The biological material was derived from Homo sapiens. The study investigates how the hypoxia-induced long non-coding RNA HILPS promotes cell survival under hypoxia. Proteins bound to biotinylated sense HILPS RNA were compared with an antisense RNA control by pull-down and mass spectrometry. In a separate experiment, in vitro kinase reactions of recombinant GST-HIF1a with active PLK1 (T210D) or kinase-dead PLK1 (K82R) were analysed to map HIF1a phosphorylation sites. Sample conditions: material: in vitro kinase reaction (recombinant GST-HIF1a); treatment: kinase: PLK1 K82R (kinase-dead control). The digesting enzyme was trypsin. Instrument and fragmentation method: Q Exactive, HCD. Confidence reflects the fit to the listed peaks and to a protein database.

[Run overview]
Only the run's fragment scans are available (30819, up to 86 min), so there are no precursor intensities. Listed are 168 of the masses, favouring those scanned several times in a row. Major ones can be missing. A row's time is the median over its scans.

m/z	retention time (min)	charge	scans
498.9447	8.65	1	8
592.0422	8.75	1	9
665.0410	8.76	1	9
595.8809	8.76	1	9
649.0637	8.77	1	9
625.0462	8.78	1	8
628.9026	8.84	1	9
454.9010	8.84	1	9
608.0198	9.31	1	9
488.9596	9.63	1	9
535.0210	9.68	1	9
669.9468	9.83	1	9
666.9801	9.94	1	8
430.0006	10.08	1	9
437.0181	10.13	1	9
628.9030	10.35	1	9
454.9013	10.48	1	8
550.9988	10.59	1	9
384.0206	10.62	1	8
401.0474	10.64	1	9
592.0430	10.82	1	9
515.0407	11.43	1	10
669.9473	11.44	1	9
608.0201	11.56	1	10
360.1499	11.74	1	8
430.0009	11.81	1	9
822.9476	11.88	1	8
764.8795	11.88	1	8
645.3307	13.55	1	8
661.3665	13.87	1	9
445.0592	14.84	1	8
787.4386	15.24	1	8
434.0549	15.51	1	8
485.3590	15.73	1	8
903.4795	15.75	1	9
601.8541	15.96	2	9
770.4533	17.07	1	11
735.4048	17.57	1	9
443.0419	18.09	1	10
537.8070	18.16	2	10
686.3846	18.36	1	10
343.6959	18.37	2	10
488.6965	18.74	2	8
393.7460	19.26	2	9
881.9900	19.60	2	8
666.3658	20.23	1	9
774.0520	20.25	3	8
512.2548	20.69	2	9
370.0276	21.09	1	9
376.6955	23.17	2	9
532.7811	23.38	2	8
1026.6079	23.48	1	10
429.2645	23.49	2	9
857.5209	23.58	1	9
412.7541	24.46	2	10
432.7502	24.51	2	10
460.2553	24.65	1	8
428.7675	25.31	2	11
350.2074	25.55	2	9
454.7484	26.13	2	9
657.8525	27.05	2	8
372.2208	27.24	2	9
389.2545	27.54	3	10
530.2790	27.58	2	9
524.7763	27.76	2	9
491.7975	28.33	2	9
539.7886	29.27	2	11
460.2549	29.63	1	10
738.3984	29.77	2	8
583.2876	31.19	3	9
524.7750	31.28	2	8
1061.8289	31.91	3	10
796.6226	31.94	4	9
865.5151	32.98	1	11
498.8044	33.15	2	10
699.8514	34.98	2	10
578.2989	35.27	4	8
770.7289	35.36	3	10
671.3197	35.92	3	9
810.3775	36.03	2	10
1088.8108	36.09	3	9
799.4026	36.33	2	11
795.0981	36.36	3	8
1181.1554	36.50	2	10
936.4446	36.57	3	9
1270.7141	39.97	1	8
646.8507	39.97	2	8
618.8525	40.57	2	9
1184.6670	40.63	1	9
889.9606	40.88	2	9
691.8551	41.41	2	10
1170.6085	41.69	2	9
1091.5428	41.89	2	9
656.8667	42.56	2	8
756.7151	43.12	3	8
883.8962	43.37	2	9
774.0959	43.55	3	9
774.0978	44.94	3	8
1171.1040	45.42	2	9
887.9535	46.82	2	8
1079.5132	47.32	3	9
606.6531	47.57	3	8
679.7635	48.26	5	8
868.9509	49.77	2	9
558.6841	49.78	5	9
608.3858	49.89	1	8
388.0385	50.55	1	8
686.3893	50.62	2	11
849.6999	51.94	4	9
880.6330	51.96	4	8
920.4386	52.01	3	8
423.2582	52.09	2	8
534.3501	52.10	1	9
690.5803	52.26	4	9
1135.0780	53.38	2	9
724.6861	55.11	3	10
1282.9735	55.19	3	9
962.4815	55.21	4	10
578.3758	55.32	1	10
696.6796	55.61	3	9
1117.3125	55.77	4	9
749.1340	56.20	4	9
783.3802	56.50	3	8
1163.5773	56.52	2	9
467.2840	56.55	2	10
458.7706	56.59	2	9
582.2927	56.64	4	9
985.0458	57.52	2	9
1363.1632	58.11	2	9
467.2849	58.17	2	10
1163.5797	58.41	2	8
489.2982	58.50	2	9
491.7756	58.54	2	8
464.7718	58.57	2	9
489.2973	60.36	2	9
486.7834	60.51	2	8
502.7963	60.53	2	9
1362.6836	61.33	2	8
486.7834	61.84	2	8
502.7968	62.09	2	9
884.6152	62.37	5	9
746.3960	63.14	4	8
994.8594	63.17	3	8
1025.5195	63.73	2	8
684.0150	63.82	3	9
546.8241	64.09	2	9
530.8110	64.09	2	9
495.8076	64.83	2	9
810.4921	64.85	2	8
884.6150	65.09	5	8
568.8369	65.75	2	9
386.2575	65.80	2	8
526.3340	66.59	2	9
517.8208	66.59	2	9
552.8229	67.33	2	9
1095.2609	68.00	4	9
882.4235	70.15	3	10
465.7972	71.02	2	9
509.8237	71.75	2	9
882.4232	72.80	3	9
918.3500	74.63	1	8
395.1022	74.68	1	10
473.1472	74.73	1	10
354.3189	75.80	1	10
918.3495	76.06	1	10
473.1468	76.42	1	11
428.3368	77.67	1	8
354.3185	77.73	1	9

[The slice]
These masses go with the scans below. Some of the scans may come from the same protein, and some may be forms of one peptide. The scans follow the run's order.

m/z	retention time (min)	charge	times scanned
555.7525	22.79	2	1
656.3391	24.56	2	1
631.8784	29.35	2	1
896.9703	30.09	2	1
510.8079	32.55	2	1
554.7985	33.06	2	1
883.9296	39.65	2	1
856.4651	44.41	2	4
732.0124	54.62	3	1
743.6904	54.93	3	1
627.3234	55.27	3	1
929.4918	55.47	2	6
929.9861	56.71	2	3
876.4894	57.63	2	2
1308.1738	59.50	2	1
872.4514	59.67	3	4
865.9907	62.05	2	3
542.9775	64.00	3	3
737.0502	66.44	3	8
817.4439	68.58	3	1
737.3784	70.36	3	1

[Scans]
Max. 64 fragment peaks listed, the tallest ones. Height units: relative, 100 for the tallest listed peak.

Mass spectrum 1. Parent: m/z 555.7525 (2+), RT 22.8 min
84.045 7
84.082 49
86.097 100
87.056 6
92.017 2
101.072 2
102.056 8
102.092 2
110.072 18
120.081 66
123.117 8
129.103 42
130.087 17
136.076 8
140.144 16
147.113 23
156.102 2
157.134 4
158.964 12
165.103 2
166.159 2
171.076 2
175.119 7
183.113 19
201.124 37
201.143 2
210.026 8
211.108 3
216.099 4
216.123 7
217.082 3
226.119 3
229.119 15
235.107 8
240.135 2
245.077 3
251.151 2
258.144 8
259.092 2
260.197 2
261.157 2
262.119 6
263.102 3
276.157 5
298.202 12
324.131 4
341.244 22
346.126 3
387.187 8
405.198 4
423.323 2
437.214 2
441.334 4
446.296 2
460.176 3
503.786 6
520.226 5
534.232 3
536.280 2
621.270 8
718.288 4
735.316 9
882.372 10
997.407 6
Best hit: LDFNTDEEK
Chance of being right: 0.99
Marked peaks:
- y1, 147.11
- y2, 276.16
- y3, 405.20
- y4, 520.23
- y5, 621.27
- y6, 735.32
- y7, 882.37
- y8, 997.41
- b2, 229.12
- y1-H2O, 129.10
- y1-NH3, 130.09
- y2-H2O, 258.14
- y3-H2O, 387.19
- y6-NH3, 718.29
- b2-H2O, 211.11
- a2, 201.12
- NT internal, 216.10
- TD internal, 217.08
- DF-CO internal, 235.11
- DE internal, 245.08
- EE internal, 259.09
- FN internal, 262.12
- DF internal, 263.10
- TDE internal, 346.13
- immonium E-H2O, 84.05
- immonium K-NH3, 84.08
- immonium L/I, 86.10
- immonium N, 87.06
- immonium E, 102.06
- immonium F, 120.08

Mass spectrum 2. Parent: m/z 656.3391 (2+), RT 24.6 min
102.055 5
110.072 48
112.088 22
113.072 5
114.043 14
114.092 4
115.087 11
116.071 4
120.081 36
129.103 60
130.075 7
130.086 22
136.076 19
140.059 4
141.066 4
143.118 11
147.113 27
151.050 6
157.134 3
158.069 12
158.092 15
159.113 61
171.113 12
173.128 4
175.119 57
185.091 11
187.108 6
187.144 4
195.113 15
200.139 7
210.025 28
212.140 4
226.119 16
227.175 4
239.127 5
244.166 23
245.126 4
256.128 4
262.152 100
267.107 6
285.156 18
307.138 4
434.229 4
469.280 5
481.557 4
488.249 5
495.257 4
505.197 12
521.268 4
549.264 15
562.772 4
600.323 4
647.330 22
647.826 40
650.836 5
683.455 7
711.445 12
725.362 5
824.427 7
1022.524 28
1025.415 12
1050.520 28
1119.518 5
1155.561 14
Best hit: LGNIEFKPESR plus a sodium ion in place of a proton (+21.982 Da), site not determined
Chance of being right: 0.90
Marked peaks:
- y1, 175.12
- y2, 262.15
- y4, 488.25
- b2, 171.11
- b3, 285.16
- b5, 549.26
- b7, 824.43
- b9, 1050.52
- y1-NH3, 158.09
- y2-NH3, 245.13
- y9-NH3(2+), 562.77
- a2, 143.12
- a5, 521.27
- a9, 1022.52
- p-H2O(2+), 647.33
- p-NH3(2+), 647.83
- immonium E, 102.06
- immonium R-NH3, 112.09
- immonium F, 120.08

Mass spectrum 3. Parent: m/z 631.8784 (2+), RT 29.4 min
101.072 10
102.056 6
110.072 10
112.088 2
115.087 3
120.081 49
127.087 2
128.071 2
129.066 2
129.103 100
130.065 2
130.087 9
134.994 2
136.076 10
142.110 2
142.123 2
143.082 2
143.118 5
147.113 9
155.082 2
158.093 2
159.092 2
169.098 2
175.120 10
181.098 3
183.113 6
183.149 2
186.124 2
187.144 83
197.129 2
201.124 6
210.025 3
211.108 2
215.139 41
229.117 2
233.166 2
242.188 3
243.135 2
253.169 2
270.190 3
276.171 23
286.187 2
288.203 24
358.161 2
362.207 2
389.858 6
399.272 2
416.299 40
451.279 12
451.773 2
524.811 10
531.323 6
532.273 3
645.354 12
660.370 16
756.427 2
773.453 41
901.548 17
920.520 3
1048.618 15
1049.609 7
Best hit: TLFKLEDLRK
Chance of being right: 0.99
Marked peaks:
- y1, 147.11
- y3, 416.30
- y4, 531.32
- y5, 660.37
- y6, 773.45
- y7, 901.55
- y7(2+), 451.28
- y8, 1048.62
- y8(2+), 524.81
- b2, 215.14
- b3, 362.21
- y1-H2O, 129.10
- y1-NH3, 130.09
- y2-NH3, 286.19
- y3-NH3, 399.27
- y6-NH3, 756.43
- b2-H2O, 197.13
- a2, 187.14
- DL-CO internal, 201.12
- DL internal, 229.12
- KL internal, 242.19
- LE internal, 243.14
- FK internal, 276.17
- LED internal, 358.16
- immonium E, 102.06
- immonium R-NH3, 112.09
- immonium F, 120.08

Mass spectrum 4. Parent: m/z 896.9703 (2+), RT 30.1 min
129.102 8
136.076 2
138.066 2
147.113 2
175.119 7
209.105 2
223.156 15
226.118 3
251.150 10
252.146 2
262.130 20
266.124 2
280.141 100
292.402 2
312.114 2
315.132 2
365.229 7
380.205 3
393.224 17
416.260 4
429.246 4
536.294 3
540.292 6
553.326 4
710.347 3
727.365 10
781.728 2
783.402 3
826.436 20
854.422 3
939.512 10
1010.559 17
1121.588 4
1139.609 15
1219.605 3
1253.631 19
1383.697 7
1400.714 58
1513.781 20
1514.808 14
Best hit: AAHIFNEALVC(+71.04)HQIR
Chance of being right: 0.90
Marked peaks:
- y1, 175.12
- y3, 416.26
- y4, 553.33
- y5, 727.37
- y6, 826.44
- y7, 939.51
- y8, 1010.56
- y9, 1139.61
- y10, 1253.63
- y11, 1400.71
- y12, 1513.78
- b3, 280.14
- b4, 393.22
- b5, 540.29
- b8, 854.42
- y4-NH3, 536.29
- y5-NH3, 710.35
- y9-H2O, 1121.59
- y11-NH3, 1383.70
- b3-H2O, 262.13
- a3, 252.15
- a4, 365.23
- AH internal, 209.11
- HI-CO internal, 223.16
- HI internal, 251.15
- HQ internal, 266.12
- C(+71.04)H internal, 312.11
- NEA internal, 315.13

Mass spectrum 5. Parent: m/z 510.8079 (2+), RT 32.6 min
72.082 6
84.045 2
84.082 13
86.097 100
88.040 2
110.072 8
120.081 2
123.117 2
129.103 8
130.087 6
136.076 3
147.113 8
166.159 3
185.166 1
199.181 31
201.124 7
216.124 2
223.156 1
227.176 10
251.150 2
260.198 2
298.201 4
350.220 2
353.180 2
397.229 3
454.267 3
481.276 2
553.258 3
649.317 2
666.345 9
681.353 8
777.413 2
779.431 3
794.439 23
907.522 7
Best hit: IIIAEVVNK, carrying a sodium ion in place of a proton (+21.982 Da) at an undetermined site
Chance of being right: 0.90
Marked peaks:
- y1, 147.11
- y6, 681.35
- y7, 794.44
- y8, 907.52
- y8(2+), 454.27
- b2, 227.18
- y1-H2O, 129.10
- y1-NH3, 130.09
- y7-NH3, 777.41
- a2, 199.18
- immonium V, 72.08
- immonium K-NH3, 84.08
- immonium L/I, 86.10

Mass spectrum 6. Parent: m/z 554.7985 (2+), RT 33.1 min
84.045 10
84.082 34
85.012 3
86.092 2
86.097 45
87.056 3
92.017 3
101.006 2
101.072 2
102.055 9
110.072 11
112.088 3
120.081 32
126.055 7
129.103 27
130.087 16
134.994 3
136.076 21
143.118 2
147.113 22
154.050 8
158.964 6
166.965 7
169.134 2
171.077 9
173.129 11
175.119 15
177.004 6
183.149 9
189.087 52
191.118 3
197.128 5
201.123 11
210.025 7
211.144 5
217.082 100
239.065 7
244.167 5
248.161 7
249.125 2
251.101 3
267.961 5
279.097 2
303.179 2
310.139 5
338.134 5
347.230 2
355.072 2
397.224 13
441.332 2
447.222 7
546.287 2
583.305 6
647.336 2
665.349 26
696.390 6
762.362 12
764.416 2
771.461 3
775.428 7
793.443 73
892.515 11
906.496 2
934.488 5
Best hit: SEVPLVDVTK and a sodium ion in place of a proton (+21.982 Da), position not fixed by the fragments
Chance of being right: 0.90
Marked peaks:
- y1, 147.11
- y2, 248.16
- y3, 347.23
- y5, 583.31
- y6, 696.39
- y7, 793.44
- y7(2+), 397.22
- y8, 892.52
- b2, 217.08
- b7, 762.36
- y1-H2O, 129.10
- y1-NH3, 130.09
- y7-H2O, 775.43
- a2, 189.09
- p-NH3(2+), 546.29
- VP-CO internal, 169.13
- VT-CO internal, 173.13
- PL-CO internal, 183.15
- VP internal, 197.13
- VT internal, 201.12
- PL internal, 211.14
- D(+21.98)VT internal, 338.13
- PLVD(+21.98) internal, 447.22
- PLVD(+21.98)VT internal, 647.34
- immonium E-H2O, 84.05
- immonium K-NH3, 84.08
- immonium L/I, 86.10
- immonium E, 102.06

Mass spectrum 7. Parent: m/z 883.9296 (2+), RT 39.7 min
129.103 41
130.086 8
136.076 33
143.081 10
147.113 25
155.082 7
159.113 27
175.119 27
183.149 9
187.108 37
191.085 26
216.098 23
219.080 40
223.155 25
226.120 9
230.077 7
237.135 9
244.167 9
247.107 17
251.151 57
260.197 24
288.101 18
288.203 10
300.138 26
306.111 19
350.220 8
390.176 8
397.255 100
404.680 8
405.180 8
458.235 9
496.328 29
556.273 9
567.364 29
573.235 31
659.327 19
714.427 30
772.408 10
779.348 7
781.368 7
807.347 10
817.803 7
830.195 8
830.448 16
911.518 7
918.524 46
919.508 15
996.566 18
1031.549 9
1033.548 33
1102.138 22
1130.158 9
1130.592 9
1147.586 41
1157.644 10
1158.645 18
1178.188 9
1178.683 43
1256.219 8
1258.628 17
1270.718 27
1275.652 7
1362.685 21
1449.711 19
Best hit: VSMSSQNDGFFAVHLK
Chance of being right: 0.99
Marked peaks:
- y1, 147.11
- y2, 260.20
- y3, 397.26
- y4, 496.33
- y5, 567.36
- y6, 714.43
- y8, 918.52
- y9, 1033.55
- y10, 1147.59
- y11, 1275.65
- y12, 1362.69
- y13, 1449.71
- b2, 187.11
- b4, 405.18
- y1-H2O, 129.10
- y1-NH3, 130.09
- y11-NH3, 1258.63
- b3-H2O, 300.14
- a2, 159.11
- SM-CO internal, 191.09
- SQ internal, 216.10
- SM internal, 219.08
- HL-CO internal, 223.16
- ND internal, 230.08
- VH internal, 237.14
- HL internal, 251.15
- SMS-H2O internal, 288.10
- SMS internal, 306.11
- VHL internal, 350.22

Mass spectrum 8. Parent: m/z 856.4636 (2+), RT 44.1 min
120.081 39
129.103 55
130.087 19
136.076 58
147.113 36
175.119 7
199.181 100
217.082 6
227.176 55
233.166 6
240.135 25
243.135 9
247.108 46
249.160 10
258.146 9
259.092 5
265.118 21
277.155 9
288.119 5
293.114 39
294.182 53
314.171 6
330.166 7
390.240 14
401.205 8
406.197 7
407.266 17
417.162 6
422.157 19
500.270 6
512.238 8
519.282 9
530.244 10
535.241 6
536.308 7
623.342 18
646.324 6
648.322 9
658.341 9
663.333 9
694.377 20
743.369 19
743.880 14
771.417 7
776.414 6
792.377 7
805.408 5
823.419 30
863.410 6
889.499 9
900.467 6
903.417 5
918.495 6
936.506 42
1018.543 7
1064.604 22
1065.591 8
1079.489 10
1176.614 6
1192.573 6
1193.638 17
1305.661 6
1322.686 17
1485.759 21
Best hit: LIYEEKLEASELFK
Chance of being right: 0.99
Marked peaks:
- y1, 147.11
- y2, 294.18
- y3, 407.27
- y4, 536.31
- y5, 623.34
- y6, 694.38
- y7, 823.42
- y8, 936.51
- y9, 1064.60
- y10, 1193.64
- y11, 1322.69
- y12, 1485.76
- y12(2+), 743.37
- b2, 227.18
- b3, 390.24
- b4, 519.28
- b5, 648.32
- b6, 776.41
- b7, 889.50
- b8, 1018.54
- b10, 1176.61
- b11, 1305.66
- y1-H2O, 129.10
- y1-NH3, 130.09
- y2-NH3, 277.16
- y7-H2O, 805.41
- y8-H2O, 918.50
- a2, 199.18
- SE internal, 217.08
- EK-H2O internal, 240.14
- LE internal, 243.14
- EK internal, 258.15
- EE internal, 259.09
- YE-CO internal, 265.12
- EAS internal, 288.12
- YE internal, 293.11
- LEA internal, 314.17
- SEL internal, 330.17
- LEAS internal, 401.21
- IYE internal, 406.20
- EASE internal, 417.16
- YEE internal, 422.16
- EEKL internal, 500.27
- IYEE internal, 535.24
- immonium F, 120.08
- immonium Y, 136.08

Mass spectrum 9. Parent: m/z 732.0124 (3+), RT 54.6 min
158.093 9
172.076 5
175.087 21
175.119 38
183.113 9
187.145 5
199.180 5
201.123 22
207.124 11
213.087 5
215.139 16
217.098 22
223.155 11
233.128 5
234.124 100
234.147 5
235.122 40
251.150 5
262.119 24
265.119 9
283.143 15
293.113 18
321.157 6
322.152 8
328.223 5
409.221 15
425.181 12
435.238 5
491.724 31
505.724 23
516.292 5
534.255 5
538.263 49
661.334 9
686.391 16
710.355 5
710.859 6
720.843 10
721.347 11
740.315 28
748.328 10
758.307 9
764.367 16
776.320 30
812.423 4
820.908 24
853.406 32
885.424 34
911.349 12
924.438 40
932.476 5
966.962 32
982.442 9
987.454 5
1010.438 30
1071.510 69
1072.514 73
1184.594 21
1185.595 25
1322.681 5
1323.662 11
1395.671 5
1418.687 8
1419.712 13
Best hit: no confident match

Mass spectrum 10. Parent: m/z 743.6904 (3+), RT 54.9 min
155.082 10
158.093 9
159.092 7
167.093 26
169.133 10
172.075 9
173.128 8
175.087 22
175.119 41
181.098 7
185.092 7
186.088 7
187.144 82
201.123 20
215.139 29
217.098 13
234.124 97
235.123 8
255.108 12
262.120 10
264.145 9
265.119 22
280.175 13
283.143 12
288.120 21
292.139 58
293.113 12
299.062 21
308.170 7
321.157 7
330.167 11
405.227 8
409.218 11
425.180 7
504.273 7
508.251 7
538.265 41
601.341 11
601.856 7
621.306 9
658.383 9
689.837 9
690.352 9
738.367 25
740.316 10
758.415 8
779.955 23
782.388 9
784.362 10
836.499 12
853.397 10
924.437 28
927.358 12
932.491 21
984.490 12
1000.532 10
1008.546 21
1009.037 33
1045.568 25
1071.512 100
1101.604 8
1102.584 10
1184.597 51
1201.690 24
Best hit: NFYELSPH(+57.02)IFALSDEAYR
Chance of being right: 0.75
Other contenders: something unlisted (prob. 0.25)
Marked peaks:
- y1, 175.12
- y3, 409.22
- y4, 538.27
- y6, 740.32
- y7, 853.40
- y8, 924.44
- y9, 1071.51
- y10, 1184.60
- y11(2+), 689.84
- y12(2+), 738.37
- y16(2+), 984.49
- b2, 262.12
- b3, 425.18
- y1-NH3, 158.09
- y2-NH3, 321.16
- a2, 234.12
- ELS internal, 330.17
- PH(+57.02)I internal, 405.23

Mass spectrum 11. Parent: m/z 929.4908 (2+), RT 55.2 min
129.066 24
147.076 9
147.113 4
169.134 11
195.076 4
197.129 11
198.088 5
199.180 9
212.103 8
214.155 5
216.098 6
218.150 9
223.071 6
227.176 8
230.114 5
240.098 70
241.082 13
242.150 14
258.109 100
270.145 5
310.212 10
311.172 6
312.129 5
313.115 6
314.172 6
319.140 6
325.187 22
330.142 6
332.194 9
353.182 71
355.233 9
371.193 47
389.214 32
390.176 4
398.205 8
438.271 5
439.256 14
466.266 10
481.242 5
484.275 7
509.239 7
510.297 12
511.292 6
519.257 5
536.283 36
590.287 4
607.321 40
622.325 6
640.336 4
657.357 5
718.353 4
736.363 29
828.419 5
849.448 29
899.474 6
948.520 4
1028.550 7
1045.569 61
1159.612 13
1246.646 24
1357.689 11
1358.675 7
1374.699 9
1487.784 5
Best hit: EQLLQSNPVLEAFGNAK
Chance of being right: 0.99
Marked peaks:
- y1, 147.11
- y2, 218.15
- y3, 332.19
- y4, 389.21
- y5, 536.28
- y6, 607.32
- y7, 736.36
- y8, 849.45
- y9, 948.52
- y10, 1045.57
- y11, 1159.61
- y12, 1246.65
- y13, 1374.70
- y14, 1487.78
- b2, 258.11
- b3, 371.19
- b4, 484.28
- y5-NH3, 519.26
- y7-H2O, 718.35
- y10-NH3, 1028.55
- b2-H2O, 240.10
- b2-NH3, 241.08
- b3-H2O, 353.18
- b4-H2O, 466.27
- a2, 230.11
- PV-CO internal, 169.13
- PV internal, 197.13
- QS-H2O internal, 198.09
- LL-CO internal, 199.18
- NP internal, 212.10
- QL-CO internal, 214.16
- QS internal, 216.10
- LL internal, 227.18
- QL internal, 242.15
- PVL internal, 310.21
- NPV internal, 311.17
- QSN-H2O internal, 312.13
- LEA internal, 314.17
- FGN internal, 319.14
- QSN internal, 330.14
- QLL internal, 355.23
- AFGN internal, 390.18
- SNPV internal, 398.21
- PVLE internal, 439.26
- PVLEA internal, 510.30
- PVLEAF internal, 657.36

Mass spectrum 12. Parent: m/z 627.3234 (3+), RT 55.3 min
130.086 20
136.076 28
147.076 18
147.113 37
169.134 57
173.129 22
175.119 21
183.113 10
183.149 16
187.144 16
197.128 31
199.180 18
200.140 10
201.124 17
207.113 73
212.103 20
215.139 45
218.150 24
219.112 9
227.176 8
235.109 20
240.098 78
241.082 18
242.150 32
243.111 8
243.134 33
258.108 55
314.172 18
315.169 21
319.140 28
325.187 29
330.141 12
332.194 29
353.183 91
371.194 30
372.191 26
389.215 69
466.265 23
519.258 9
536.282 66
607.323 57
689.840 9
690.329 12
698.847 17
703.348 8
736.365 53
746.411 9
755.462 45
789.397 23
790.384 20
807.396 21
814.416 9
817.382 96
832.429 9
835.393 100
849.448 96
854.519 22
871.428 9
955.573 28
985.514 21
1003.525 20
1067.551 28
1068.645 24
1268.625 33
Relative to scan 11, this peptide measures about 21.98 Da heavier. Shared peaks include scan 11's b2, b3, y1, y2, y3, y4, y5 and y6. Shifted by that mass: that scan's y8 to 871.43, y10 to 1067.55, y12 to 1268.63.
Best hit: EQLLQSNPVLEAFGNAK with a sodium ion in place of a proton (+21.982 Da) (unlocalised)
Chance of being right: 0.90
Marked peaks:
- y1, 147.11
- y2, 218.15
- y3, 332.19
- y4, 389.22
- y5, 536.28
- y6, 607.32
- y8, 871.43
- y10, 1067.55
- y12, 1268.63
- y13(2+), 698.85
- b2, 258.11
- b3, 371.19
- y1-NH3, 130.09
- y2-H2O, 200.14
- y2-NH3, 201.12
- y3-NH3, 315.17
- y4-NH3, 372.19
- y5-NH3, 519.26
- y13-H2O(2+), 689.84
- y13-NH3(2+), 690.33
- b2-H2O, 240.10
- b2-NH3, 241.08
- b3-H2O, 353.18
- b4-H2O, 466.27
- GNA internal, 243.11
- FGN internal, 319.14
- QSN internal, 330.14

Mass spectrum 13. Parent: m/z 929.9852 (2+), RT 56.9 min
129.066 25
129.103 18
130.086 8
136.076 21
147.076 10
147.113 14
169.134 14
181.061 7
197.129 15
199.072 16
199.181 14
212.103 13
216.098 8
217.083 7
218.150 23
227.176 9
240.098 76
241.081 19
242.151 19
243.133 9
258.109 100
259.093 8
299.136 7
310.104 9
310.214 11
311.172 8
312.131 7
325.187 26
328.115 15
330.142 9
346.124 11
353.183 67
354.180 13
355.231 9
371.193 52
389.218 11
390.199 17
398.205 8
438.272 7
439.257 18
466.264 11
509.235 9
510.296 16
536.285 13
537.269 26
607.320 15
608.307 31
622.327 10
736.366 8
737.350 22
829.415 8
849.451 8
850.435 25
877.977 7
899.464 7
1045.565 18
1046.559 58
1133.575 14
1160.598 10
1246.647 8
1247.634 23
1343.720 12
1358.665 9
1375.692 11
Relative to scan 11, the neutral mass is about 0.99 Da heavier. Recurring here: that scan's b2, b3, y1 and y2. Moved by the same mass: scan 11's y4 to 390.20, y5 to 537.27, y6 to 608.31, y7 to 737.35, y8 to 850.44.
Best hit: EQLLQSNPVLEAFGN(+0.98)AK
Chance of being right: 0.95
Marked peaks:
- y1, 147.11
- y2, 218.15
- y4, 390.20
- y5, 537.27
- y6, 608.31
- y7, 737.35
- y8, 850.44
- y10, 1046.56
- y11, 1160.60
- y12, 1247.63
- y13, 1375.69
- b2, 258.11
- b3, 371.19
- y1-H2O, 129.10
- y1-NH3, 130.09
- y13-NH3, 1358.67
- b2-H2O, 240.10
- b2-NH3, 241.08
- b3-H2O, 353.18
- b4-H2O, 466.26
- PV-CO internal, 169.13
- PV internal, 197.13
- LL-CO internal, 199.18
- NP internal, 212.10
- QS internal, 216.10
- LL internal, 227.18
- QL internal, 242.15
- LE internal, 243.13
- SNP internal, 299.14
- PVL internal, 310.21
- NPV internal, 311.17
- QSN-H2O internal, 312.13
- QSN internal, 330.14
- SNPV internal, 398.21
- PVLE internal, 439.26
- PVLEA internal, 510.30

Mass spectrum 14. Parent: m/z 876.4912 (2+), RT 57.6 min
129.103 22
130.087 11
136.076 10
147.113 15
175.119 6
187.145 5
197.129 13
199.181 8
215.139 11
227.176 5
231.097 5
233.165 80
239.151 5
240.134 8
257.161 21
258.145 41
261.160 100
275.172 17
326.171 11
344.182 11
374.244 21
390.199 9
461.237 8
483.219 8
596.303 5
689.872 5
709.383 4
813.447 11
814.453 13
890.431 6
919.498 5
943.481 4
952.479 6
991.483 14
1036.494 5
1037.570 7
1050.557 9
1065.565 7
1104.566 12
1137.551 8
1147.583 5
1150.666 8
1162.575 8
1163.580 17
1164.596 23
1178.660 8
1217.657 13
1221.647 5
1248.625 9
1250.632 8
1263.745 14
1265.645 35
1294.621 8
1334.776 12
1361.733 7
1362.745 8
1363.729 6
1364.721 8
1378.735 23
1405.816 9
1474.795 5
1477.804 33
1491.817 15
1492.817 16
Best hit: not identified

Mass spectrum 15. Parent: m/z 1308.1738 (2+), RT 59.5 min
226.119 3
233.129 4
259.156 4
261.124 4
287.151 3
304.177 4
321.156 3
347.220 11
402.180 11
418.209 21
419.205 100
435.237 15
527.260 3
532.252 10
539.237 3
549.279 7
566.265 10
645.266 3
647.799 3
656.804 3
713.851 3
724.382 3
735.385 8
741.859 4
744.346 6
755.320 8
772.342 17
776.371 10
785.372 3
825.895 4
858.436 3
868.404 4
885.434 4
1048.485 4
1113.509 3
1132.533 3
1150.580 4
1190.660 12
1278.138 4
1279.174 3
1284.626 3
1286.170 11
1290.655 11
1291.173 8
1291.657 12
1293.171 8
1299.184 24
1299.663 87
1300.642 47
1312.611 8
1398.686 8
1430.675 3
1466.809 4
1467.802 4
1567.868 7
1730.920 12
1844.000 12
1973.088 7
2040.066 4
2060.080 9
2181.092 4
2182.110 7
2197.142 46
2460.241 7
Best hit: RFDHSEIYTYIGSVVISVNPYR
Chance of being right: 0.99
Marked peaks:
- y3, 435.24
- y4, 549.28
- y6, 735.39
- y11, 1190.66
- y13, 1466.81
- y14, 1567.87
- y15, 1730.92
- y16, 1844.00
- y18, 2060.08
- y19, 2197.14
- b2, 304.18
- b3, 419.21
- b6, 772.34
- b7, 885.43
- b8, 1048.49
- b10, 1312.61
- b12(2+), 741.86
- b13(2+), 785.37
- b19, 2181.09
- y2-NH3, 321.16
- y3-NH3, 418.21
- y4-NH3, 532.25
- b2-NH3, 287.15
- b3-NH3, 402.18
- b4-NH3, 539.24
- b6-NH3, 755.32
- b7-NH3, 868.40
- b9-NH3, 1132.53
- b13-H2O(2+), 776.37
- b14-H2O(2+), 825.90
- a6, 744.35
- p-H2O(2+), 1299.18
- p-NH3(2+), 1299.66
- PY-CO internal, 233.13
- PY internal, 261.12
- y13 isotope, 1467.80
- b19 isotope, 2182.11

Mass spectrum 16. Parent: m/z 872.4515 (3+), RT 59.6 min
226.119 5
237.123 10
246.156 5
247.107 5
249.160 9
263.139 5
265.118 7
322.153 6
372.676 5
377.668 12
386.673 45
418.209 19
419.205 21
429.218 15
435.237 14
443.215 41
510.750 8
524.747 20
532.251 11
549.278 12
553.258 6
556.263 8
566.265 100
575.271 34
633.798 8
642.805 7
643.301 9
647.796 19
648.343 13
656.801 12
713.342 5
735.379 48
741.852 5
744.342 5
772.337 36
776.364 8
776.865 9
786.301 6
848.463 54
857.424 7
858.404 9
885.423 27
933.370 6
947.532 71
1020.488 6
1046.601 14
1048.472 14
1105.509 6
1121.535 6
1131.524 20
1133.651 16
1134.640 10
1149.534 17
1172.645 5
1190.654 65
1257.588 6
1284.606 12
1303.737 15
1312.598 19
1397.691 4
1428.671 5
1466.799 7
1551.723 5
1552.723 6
Same neutral mass as scan 15, at another charge and at about the same time. Recurring here: that scan's b7, b10, b12(2+), y3, y4, y6, y11 and y13.
Best hit: RFDHSEIYTYIGSVVISVNPYR
Chance of being right: 0.99
Marked peaks:
- y3, 435.24
- y4, 549.28
- y5, 648.34
- y6, 735.38
- y7, 848.46
- y8, 947.53
- y9, 1046.60
- y11, 1190.65
- y12, 1303.74
- y13, 1466.80
- b3, 419.21
- b4, 556.26
- b5, 643.30
- b5(2+), 322.15
- b6, 772.34
- b6(2+), 386.67
- b7, 885.42
- b7(2+), 443.22
- b8(2+), 524.75
- b9, 1149.53
- b9(2+), 575.27
- b10, 1312.60
- b10(2+), 656.80
- b11(2+), 713.34
- b12(2+), 741.85
- y3-NH3, 418.21
- y4-NH3, 532.25
- y11-H2O, 1172.65
- b6-H2O(2+), 377.67
- b9-H2O, 1131.52
- b9-H2O(2+), 566.27
- b10-H2O(2+), 647.80
- b13-H2O, 1551.72
- b13-H2O(2+), 776.36
- b13-NH3(2+), 776.87
- a6, 744.34
- a7, 857.42
- a9, 1121.54
- a10, 1284.61
- YT-CO internal, 237.12
- YT-H2O internal, 247.11
- YT internal, 265.12
- b13-H2O isotope, 1552.72

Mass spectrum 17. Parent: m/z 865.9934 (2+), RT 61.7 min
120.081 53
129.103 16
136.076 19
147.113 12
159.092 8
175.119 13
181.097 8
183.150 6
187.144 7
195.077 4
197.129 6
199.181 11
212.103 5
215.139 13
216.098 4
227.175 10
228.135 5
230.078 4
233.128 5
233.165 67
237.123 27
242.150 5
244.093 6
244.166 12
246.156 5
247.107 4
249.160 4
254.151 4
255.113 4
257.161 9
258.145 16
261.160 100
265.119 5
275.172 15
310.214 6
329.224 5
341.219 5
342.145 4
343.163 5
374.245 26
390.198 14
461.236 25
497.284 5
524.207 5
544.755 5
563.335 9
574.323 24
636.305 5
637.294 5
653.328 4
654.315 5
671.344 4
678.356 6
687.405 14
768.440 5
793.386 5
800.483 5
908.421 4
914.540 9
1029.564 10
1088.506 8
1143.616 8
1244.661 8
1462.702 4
Best hit: IFLLTNN(+0.98)NLLLADQK
Chance of being right: 0.85
Other contenders: IFLLTNNN(+0.98)LLLADQK (prob. 0.10)
The doubt is over which residue is modified.
Marked peaks, assuming the first:
- y1, 147.11
- y2, 275.17
- y3, 390.20
- y4, 461.24
- y5, 574.32
- y6, 687.41
- y7, 800.48
- y8, 914.54
- y9, 1029.56
- y10, 1143.62
- y11, 1244.66
- b2, 261.16
- b3, 374.25
- y1-H2O, 129.10
- y2-H2O, 257.16
- y2-NH3, 258.15
- a2, 233.17
- LT-CO internal, 187.14
- LT-H2O internal, 197.13
- LL-CO internal, 199.18
- LT internal, 215.14
- TN internal, 216.10
- LL internal, 227.18
- NL internal, 228.14
- NN(+0.98) internal, 230.08
- DQ internal, 244.09
- NLL internal, 341.22
- N(+0.98)NL internal, 343.16
- immonium F, 120.08

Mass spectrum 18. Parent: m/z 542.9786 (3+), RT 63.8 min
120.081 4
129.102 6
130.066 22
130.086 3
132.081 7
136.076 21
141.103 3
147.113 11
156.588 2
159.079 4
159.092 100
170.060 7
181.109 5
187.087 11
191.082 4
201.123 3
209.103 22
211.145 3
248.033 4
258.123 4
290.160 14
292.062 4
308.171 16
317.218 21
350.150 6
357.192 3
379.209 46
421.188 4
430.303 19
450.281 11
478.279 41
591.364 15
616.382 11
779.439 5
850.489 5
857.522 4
Best hit: HAVAVIWAYWLGLK
Chance of being right: 0.99
Marked peaks:
- y1, 147.11
- y3, 317.22
- y4, 430.30
- y5, 616.38
- y6, 779.44
- y7, 850.49
- b2, 209.10
- b3, 308.17
- b4, 379.21
- b5, 478.28
- b6, 591.36
- y1-H2O, 129.10
- y1-NH3, 130.09
- b3-H2O, 290.16
- a2, 181.11
- a5, 450.28
- WA internal, 258.12
- YW internal, 350.15
- WLG internal, 357.19
- WAY internal, 421.19
- immonium Y, 136.08
- immonium W, 159.09

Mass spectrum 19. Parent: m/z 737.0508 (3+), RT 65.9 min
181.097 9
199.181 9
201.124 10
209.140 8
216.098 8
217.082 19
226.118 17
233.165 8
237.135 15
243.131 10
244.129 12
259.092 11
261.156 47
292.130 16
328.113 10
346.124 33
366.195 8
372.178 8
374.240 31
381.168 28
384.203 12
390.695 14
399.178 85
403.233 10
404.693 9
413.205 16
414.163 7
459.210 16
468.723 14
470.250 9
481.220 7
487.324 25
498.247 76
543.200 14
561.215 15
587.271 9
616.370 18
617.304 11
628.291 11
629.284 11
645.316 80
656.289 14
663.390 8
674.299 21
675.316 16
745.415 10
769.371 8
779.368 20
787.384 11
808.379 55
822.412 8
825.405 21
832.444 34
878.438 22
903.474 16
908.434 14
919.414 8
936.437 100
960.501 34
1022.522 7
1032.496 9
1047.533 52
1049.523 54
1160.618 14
Best hit: NFHVFYQLLSGASEELLNK
Chance of being right: 0.99
Marked peaks:
- y2, 261.16
- y3, 374.24
- y4, 487.32
- y5, 616.37
- y6, 745.42
- y7, 832.44
- y8, 903.47
- y9, 960.50
- y10, 1047.53
- y11, 1160.62
- b3, 399.18
- b4, 498.25
- b5, 645.32
- b6, 808.38
- b6(2+), 404.69
- b7, 936.44
- b7(2+), 468.72
- b8, 1049.52
- y2-NH3, 244.13
- b3-H2O, 381.17
- b4-NH3, 481.22
- b5-NH3, 628.29
- b7-NH3, 919.41
- b8-NH3, 1032.50
- a4, 470.25
- LS internal, 201.12
- HV-CO internal, 209.14
- SGA internal, 216.10
- SE internal, 217.08
- HV internal, 237.14
- EE internal, 259.09
- YQ internal, 292.13
- SEE-H2O internal, 328.11
- SEE internal, 346.12
- EEL internal, 372.18
- FHV internal, 384.20
- SEEL internal, 459.21

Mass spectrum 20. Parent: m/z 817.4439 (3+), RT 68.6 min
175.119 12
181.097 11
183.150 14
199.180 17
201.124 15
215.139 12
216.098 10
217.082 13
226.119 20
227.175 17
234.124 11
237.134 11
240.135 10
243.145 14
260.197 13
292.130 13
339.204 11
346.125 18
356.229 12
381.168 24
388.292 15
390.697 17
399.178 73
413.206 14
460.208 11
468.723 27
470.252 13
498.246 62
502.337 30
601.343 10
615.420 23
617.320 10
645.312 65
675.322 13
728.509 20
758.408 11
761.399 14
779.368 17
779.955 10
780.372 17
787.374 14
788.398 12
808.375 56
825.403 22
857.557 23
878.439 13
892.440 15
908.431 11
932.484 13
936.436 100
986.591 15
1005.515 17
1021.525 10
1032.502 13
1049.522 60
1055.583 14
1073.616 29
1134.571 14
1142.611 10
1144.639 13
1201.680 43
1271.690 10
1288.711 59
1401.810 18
Relative to scan 19, this peptide measures about 241.18 Da heavier. The peaks in common include scan 19's b3, b4, b5, b6, b7, b7(2+) and b8. Shifted by that mass: that scan's y2 to 502.34 (y4 here), y3 to 615.42 (y5 here), y4 to 728.51 (y6 here), y6 to 986.59 (y8 here), y7 to 1073.62 (y9 here).
Best hit: NFHVFYQLLSGASEELLNKLK
Chance of being right: 0.99
Marked peaks:
- y2, 260.20
- y3, 388.29
- y4, 502.34
- y5, 615.42
- y6, 728.51
- y8, 986.59
- y9, 1073.62
- y11, 1201.68
- y11(2+), 601.34
- y12, 1288.71
- y13, 1401.81
- b3, 399.18
- b4, 498.25
- b5, 645.31
- b6, 808.38
- b7, 936.44
- b7(2+), 468.72
- b8, 1049.52
- y12-NH3, 1271.69
- b3-H2O, 381.17
- b7-NH3(2+), 460.21
- b8-NH3, 1032.50
- a2, 234.12
- a4, 470.25
- a5, 617.32
- a8, 1021.53
- LL-CO internal, 199.18
- LS internal, 201.12
- SGA internal, 216.10
- SE internal, 217.08
- LL internal, 227.18
- HV internal, 237.13
- NK internal, 243.15
- YQ internal, 292.13
- SEE internal, 346.13
- LNK internal, 356.23

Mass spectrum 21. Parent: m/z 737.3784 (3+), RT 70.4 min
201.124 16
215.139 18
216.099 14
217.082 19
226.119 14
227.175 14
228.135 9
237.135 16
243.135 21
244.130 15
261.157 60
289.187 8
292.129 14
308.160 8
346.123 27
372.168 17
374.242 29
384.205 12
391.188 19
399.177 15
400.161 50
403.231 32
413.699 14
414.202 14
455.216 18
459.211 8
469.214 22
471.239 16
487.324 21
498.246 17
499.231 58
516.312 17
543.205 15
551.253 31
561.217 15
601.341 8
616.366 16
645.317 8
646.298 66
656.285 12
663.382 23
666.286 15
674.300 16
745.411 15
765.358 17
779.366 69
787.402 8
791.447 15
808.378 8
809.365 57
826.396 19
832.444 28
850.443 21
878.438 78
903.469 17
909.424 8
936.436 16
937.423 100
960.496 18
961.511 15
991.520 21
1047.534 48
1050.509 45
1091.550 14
Compared with scan 19, this peptide measures about 0.98 Da heavier. Recurring here: that scan's y3, y4, y5, y6, y7, y8, y9 and y10. Moved by the same mass: that scan's b3 to 400.16, b4 to 499.23, b5 to 646.30, b6 to 809.37, b7 to 937.42.
Best hit: N(+0.98)FHVFYQLLSGASEELLNK
Chance of being right: 0.95
Marked peaks:
- y2, 261.16
- y3, 374.24
- y4, 487.32
- y5, 616.37
- y6, 745.41
- y7, 832.44
- y8, 903.47
- y9, 960.50
- y10, 1047.53
- b3, 400.16
- b4, 499.23
- b5, 646.30
- b6, 809.37
- b7, 937.42
- b7(2+), 469.21
- b8, 1050.51
- y2-NH3, 244.13
- b11-H2O(2+), 645.32
- a3, 372.17
- a4, 471.24
- a7, 909.42
- LS internal, 201.12
- EL-CO internal, 215.14
- SGA internal, 216.10
- SE internal, 217.08
- LL internal, 227.18
- LN internal, 228.14
- HV internal, 237.14
- EL internal, 243.14
- YQ internal, 292.13
- SEE internal, 346.12
- FHV internal, 384.21
- SEEL internal, 459.21

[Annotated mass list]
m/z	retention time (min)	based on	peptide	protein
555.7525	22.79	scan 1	LDFNTDEEK	MTREX
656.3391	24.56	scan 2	LGNIEFKPESR, carrying a sodium ion in place of a proton (+21.982 Da) at an undetermined site	MYO1B
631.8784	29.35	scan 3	TLFKLEDLRK	MYO1B
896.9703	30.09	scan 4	AAHIFNEALVC(+71.04)HQIR	MYO1B
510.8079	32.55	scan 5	IIIAEVVNK, carrying a sodium ion in place of a proton (+21.982 Da) at an undetermined site	MYO1B
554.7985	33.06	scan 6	SEVPLVDVTK plus a sodium ion in place of a proton (+21.982 Da), site not determined	MYO1B
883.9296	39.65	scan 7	VSMSSQNDGFFAVHLK	MYO1B
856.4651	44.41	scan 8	LIYEEKLEASELFK	MYO1B
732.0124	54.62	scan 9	unlabelled	-
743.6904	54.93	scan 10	NFYELSPH(+57.02)IFALSDEAYR (uncertain)	MYO1B, if the peptide is right
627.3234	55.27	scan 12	EQLLQSNPVLEAFGNAK and a sodium ion in place of a proton (+21.982 Da), position not fixed by the fragments	MYO1B (or a close relative)
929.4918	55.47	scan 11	EQLLQSNPVLEAFGNAK	MYO1B (or a close relative)
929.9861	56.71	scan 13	EQLLQSNPVLEAFGN(+0.98)AK	MYO1B (or a close relative)
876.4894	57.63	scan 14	unlabelled	-
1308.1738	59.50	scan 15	RFDHSEIYTYIGSVVISVNPYR	MYO1B
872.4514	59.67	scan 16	RFDHSEIYTYIGSVVISVNPYR	MYO1B
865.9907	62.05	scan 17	IFLLTNN(+0.98)NLLLADQK (site uncertain)	MYO1B
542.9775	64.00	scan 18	HAVAVIWAYWLGLK	MYO1B
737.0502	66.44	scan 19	NFHVFYQLLSGASEELLNK	MYO1B
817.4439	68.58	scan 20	NFHVFYQLLSGASEELLNKLK	MYO1B
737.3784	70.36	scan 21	N(+0.98)FHVFYQLLSGASEELLNK	MYO1B

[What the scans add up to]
- Scans 2, 3, 4, 5, 6, 7, 8, 11, 12, 13, 15, 16, 17, 18, 19, 20 and 21: 13 peptides of Unconventional myosin-Ib (MYO1B, O43795). These scans cover residues 38-59, 140-156, 204-224, 281-291, 603-617, 692-701, 839-852, 936-949, 987-995, 1007-1021 and 1027-1052 of its 1136 residues. 1 of the peptides could also come from a close relative. Scan 10 may belong here too.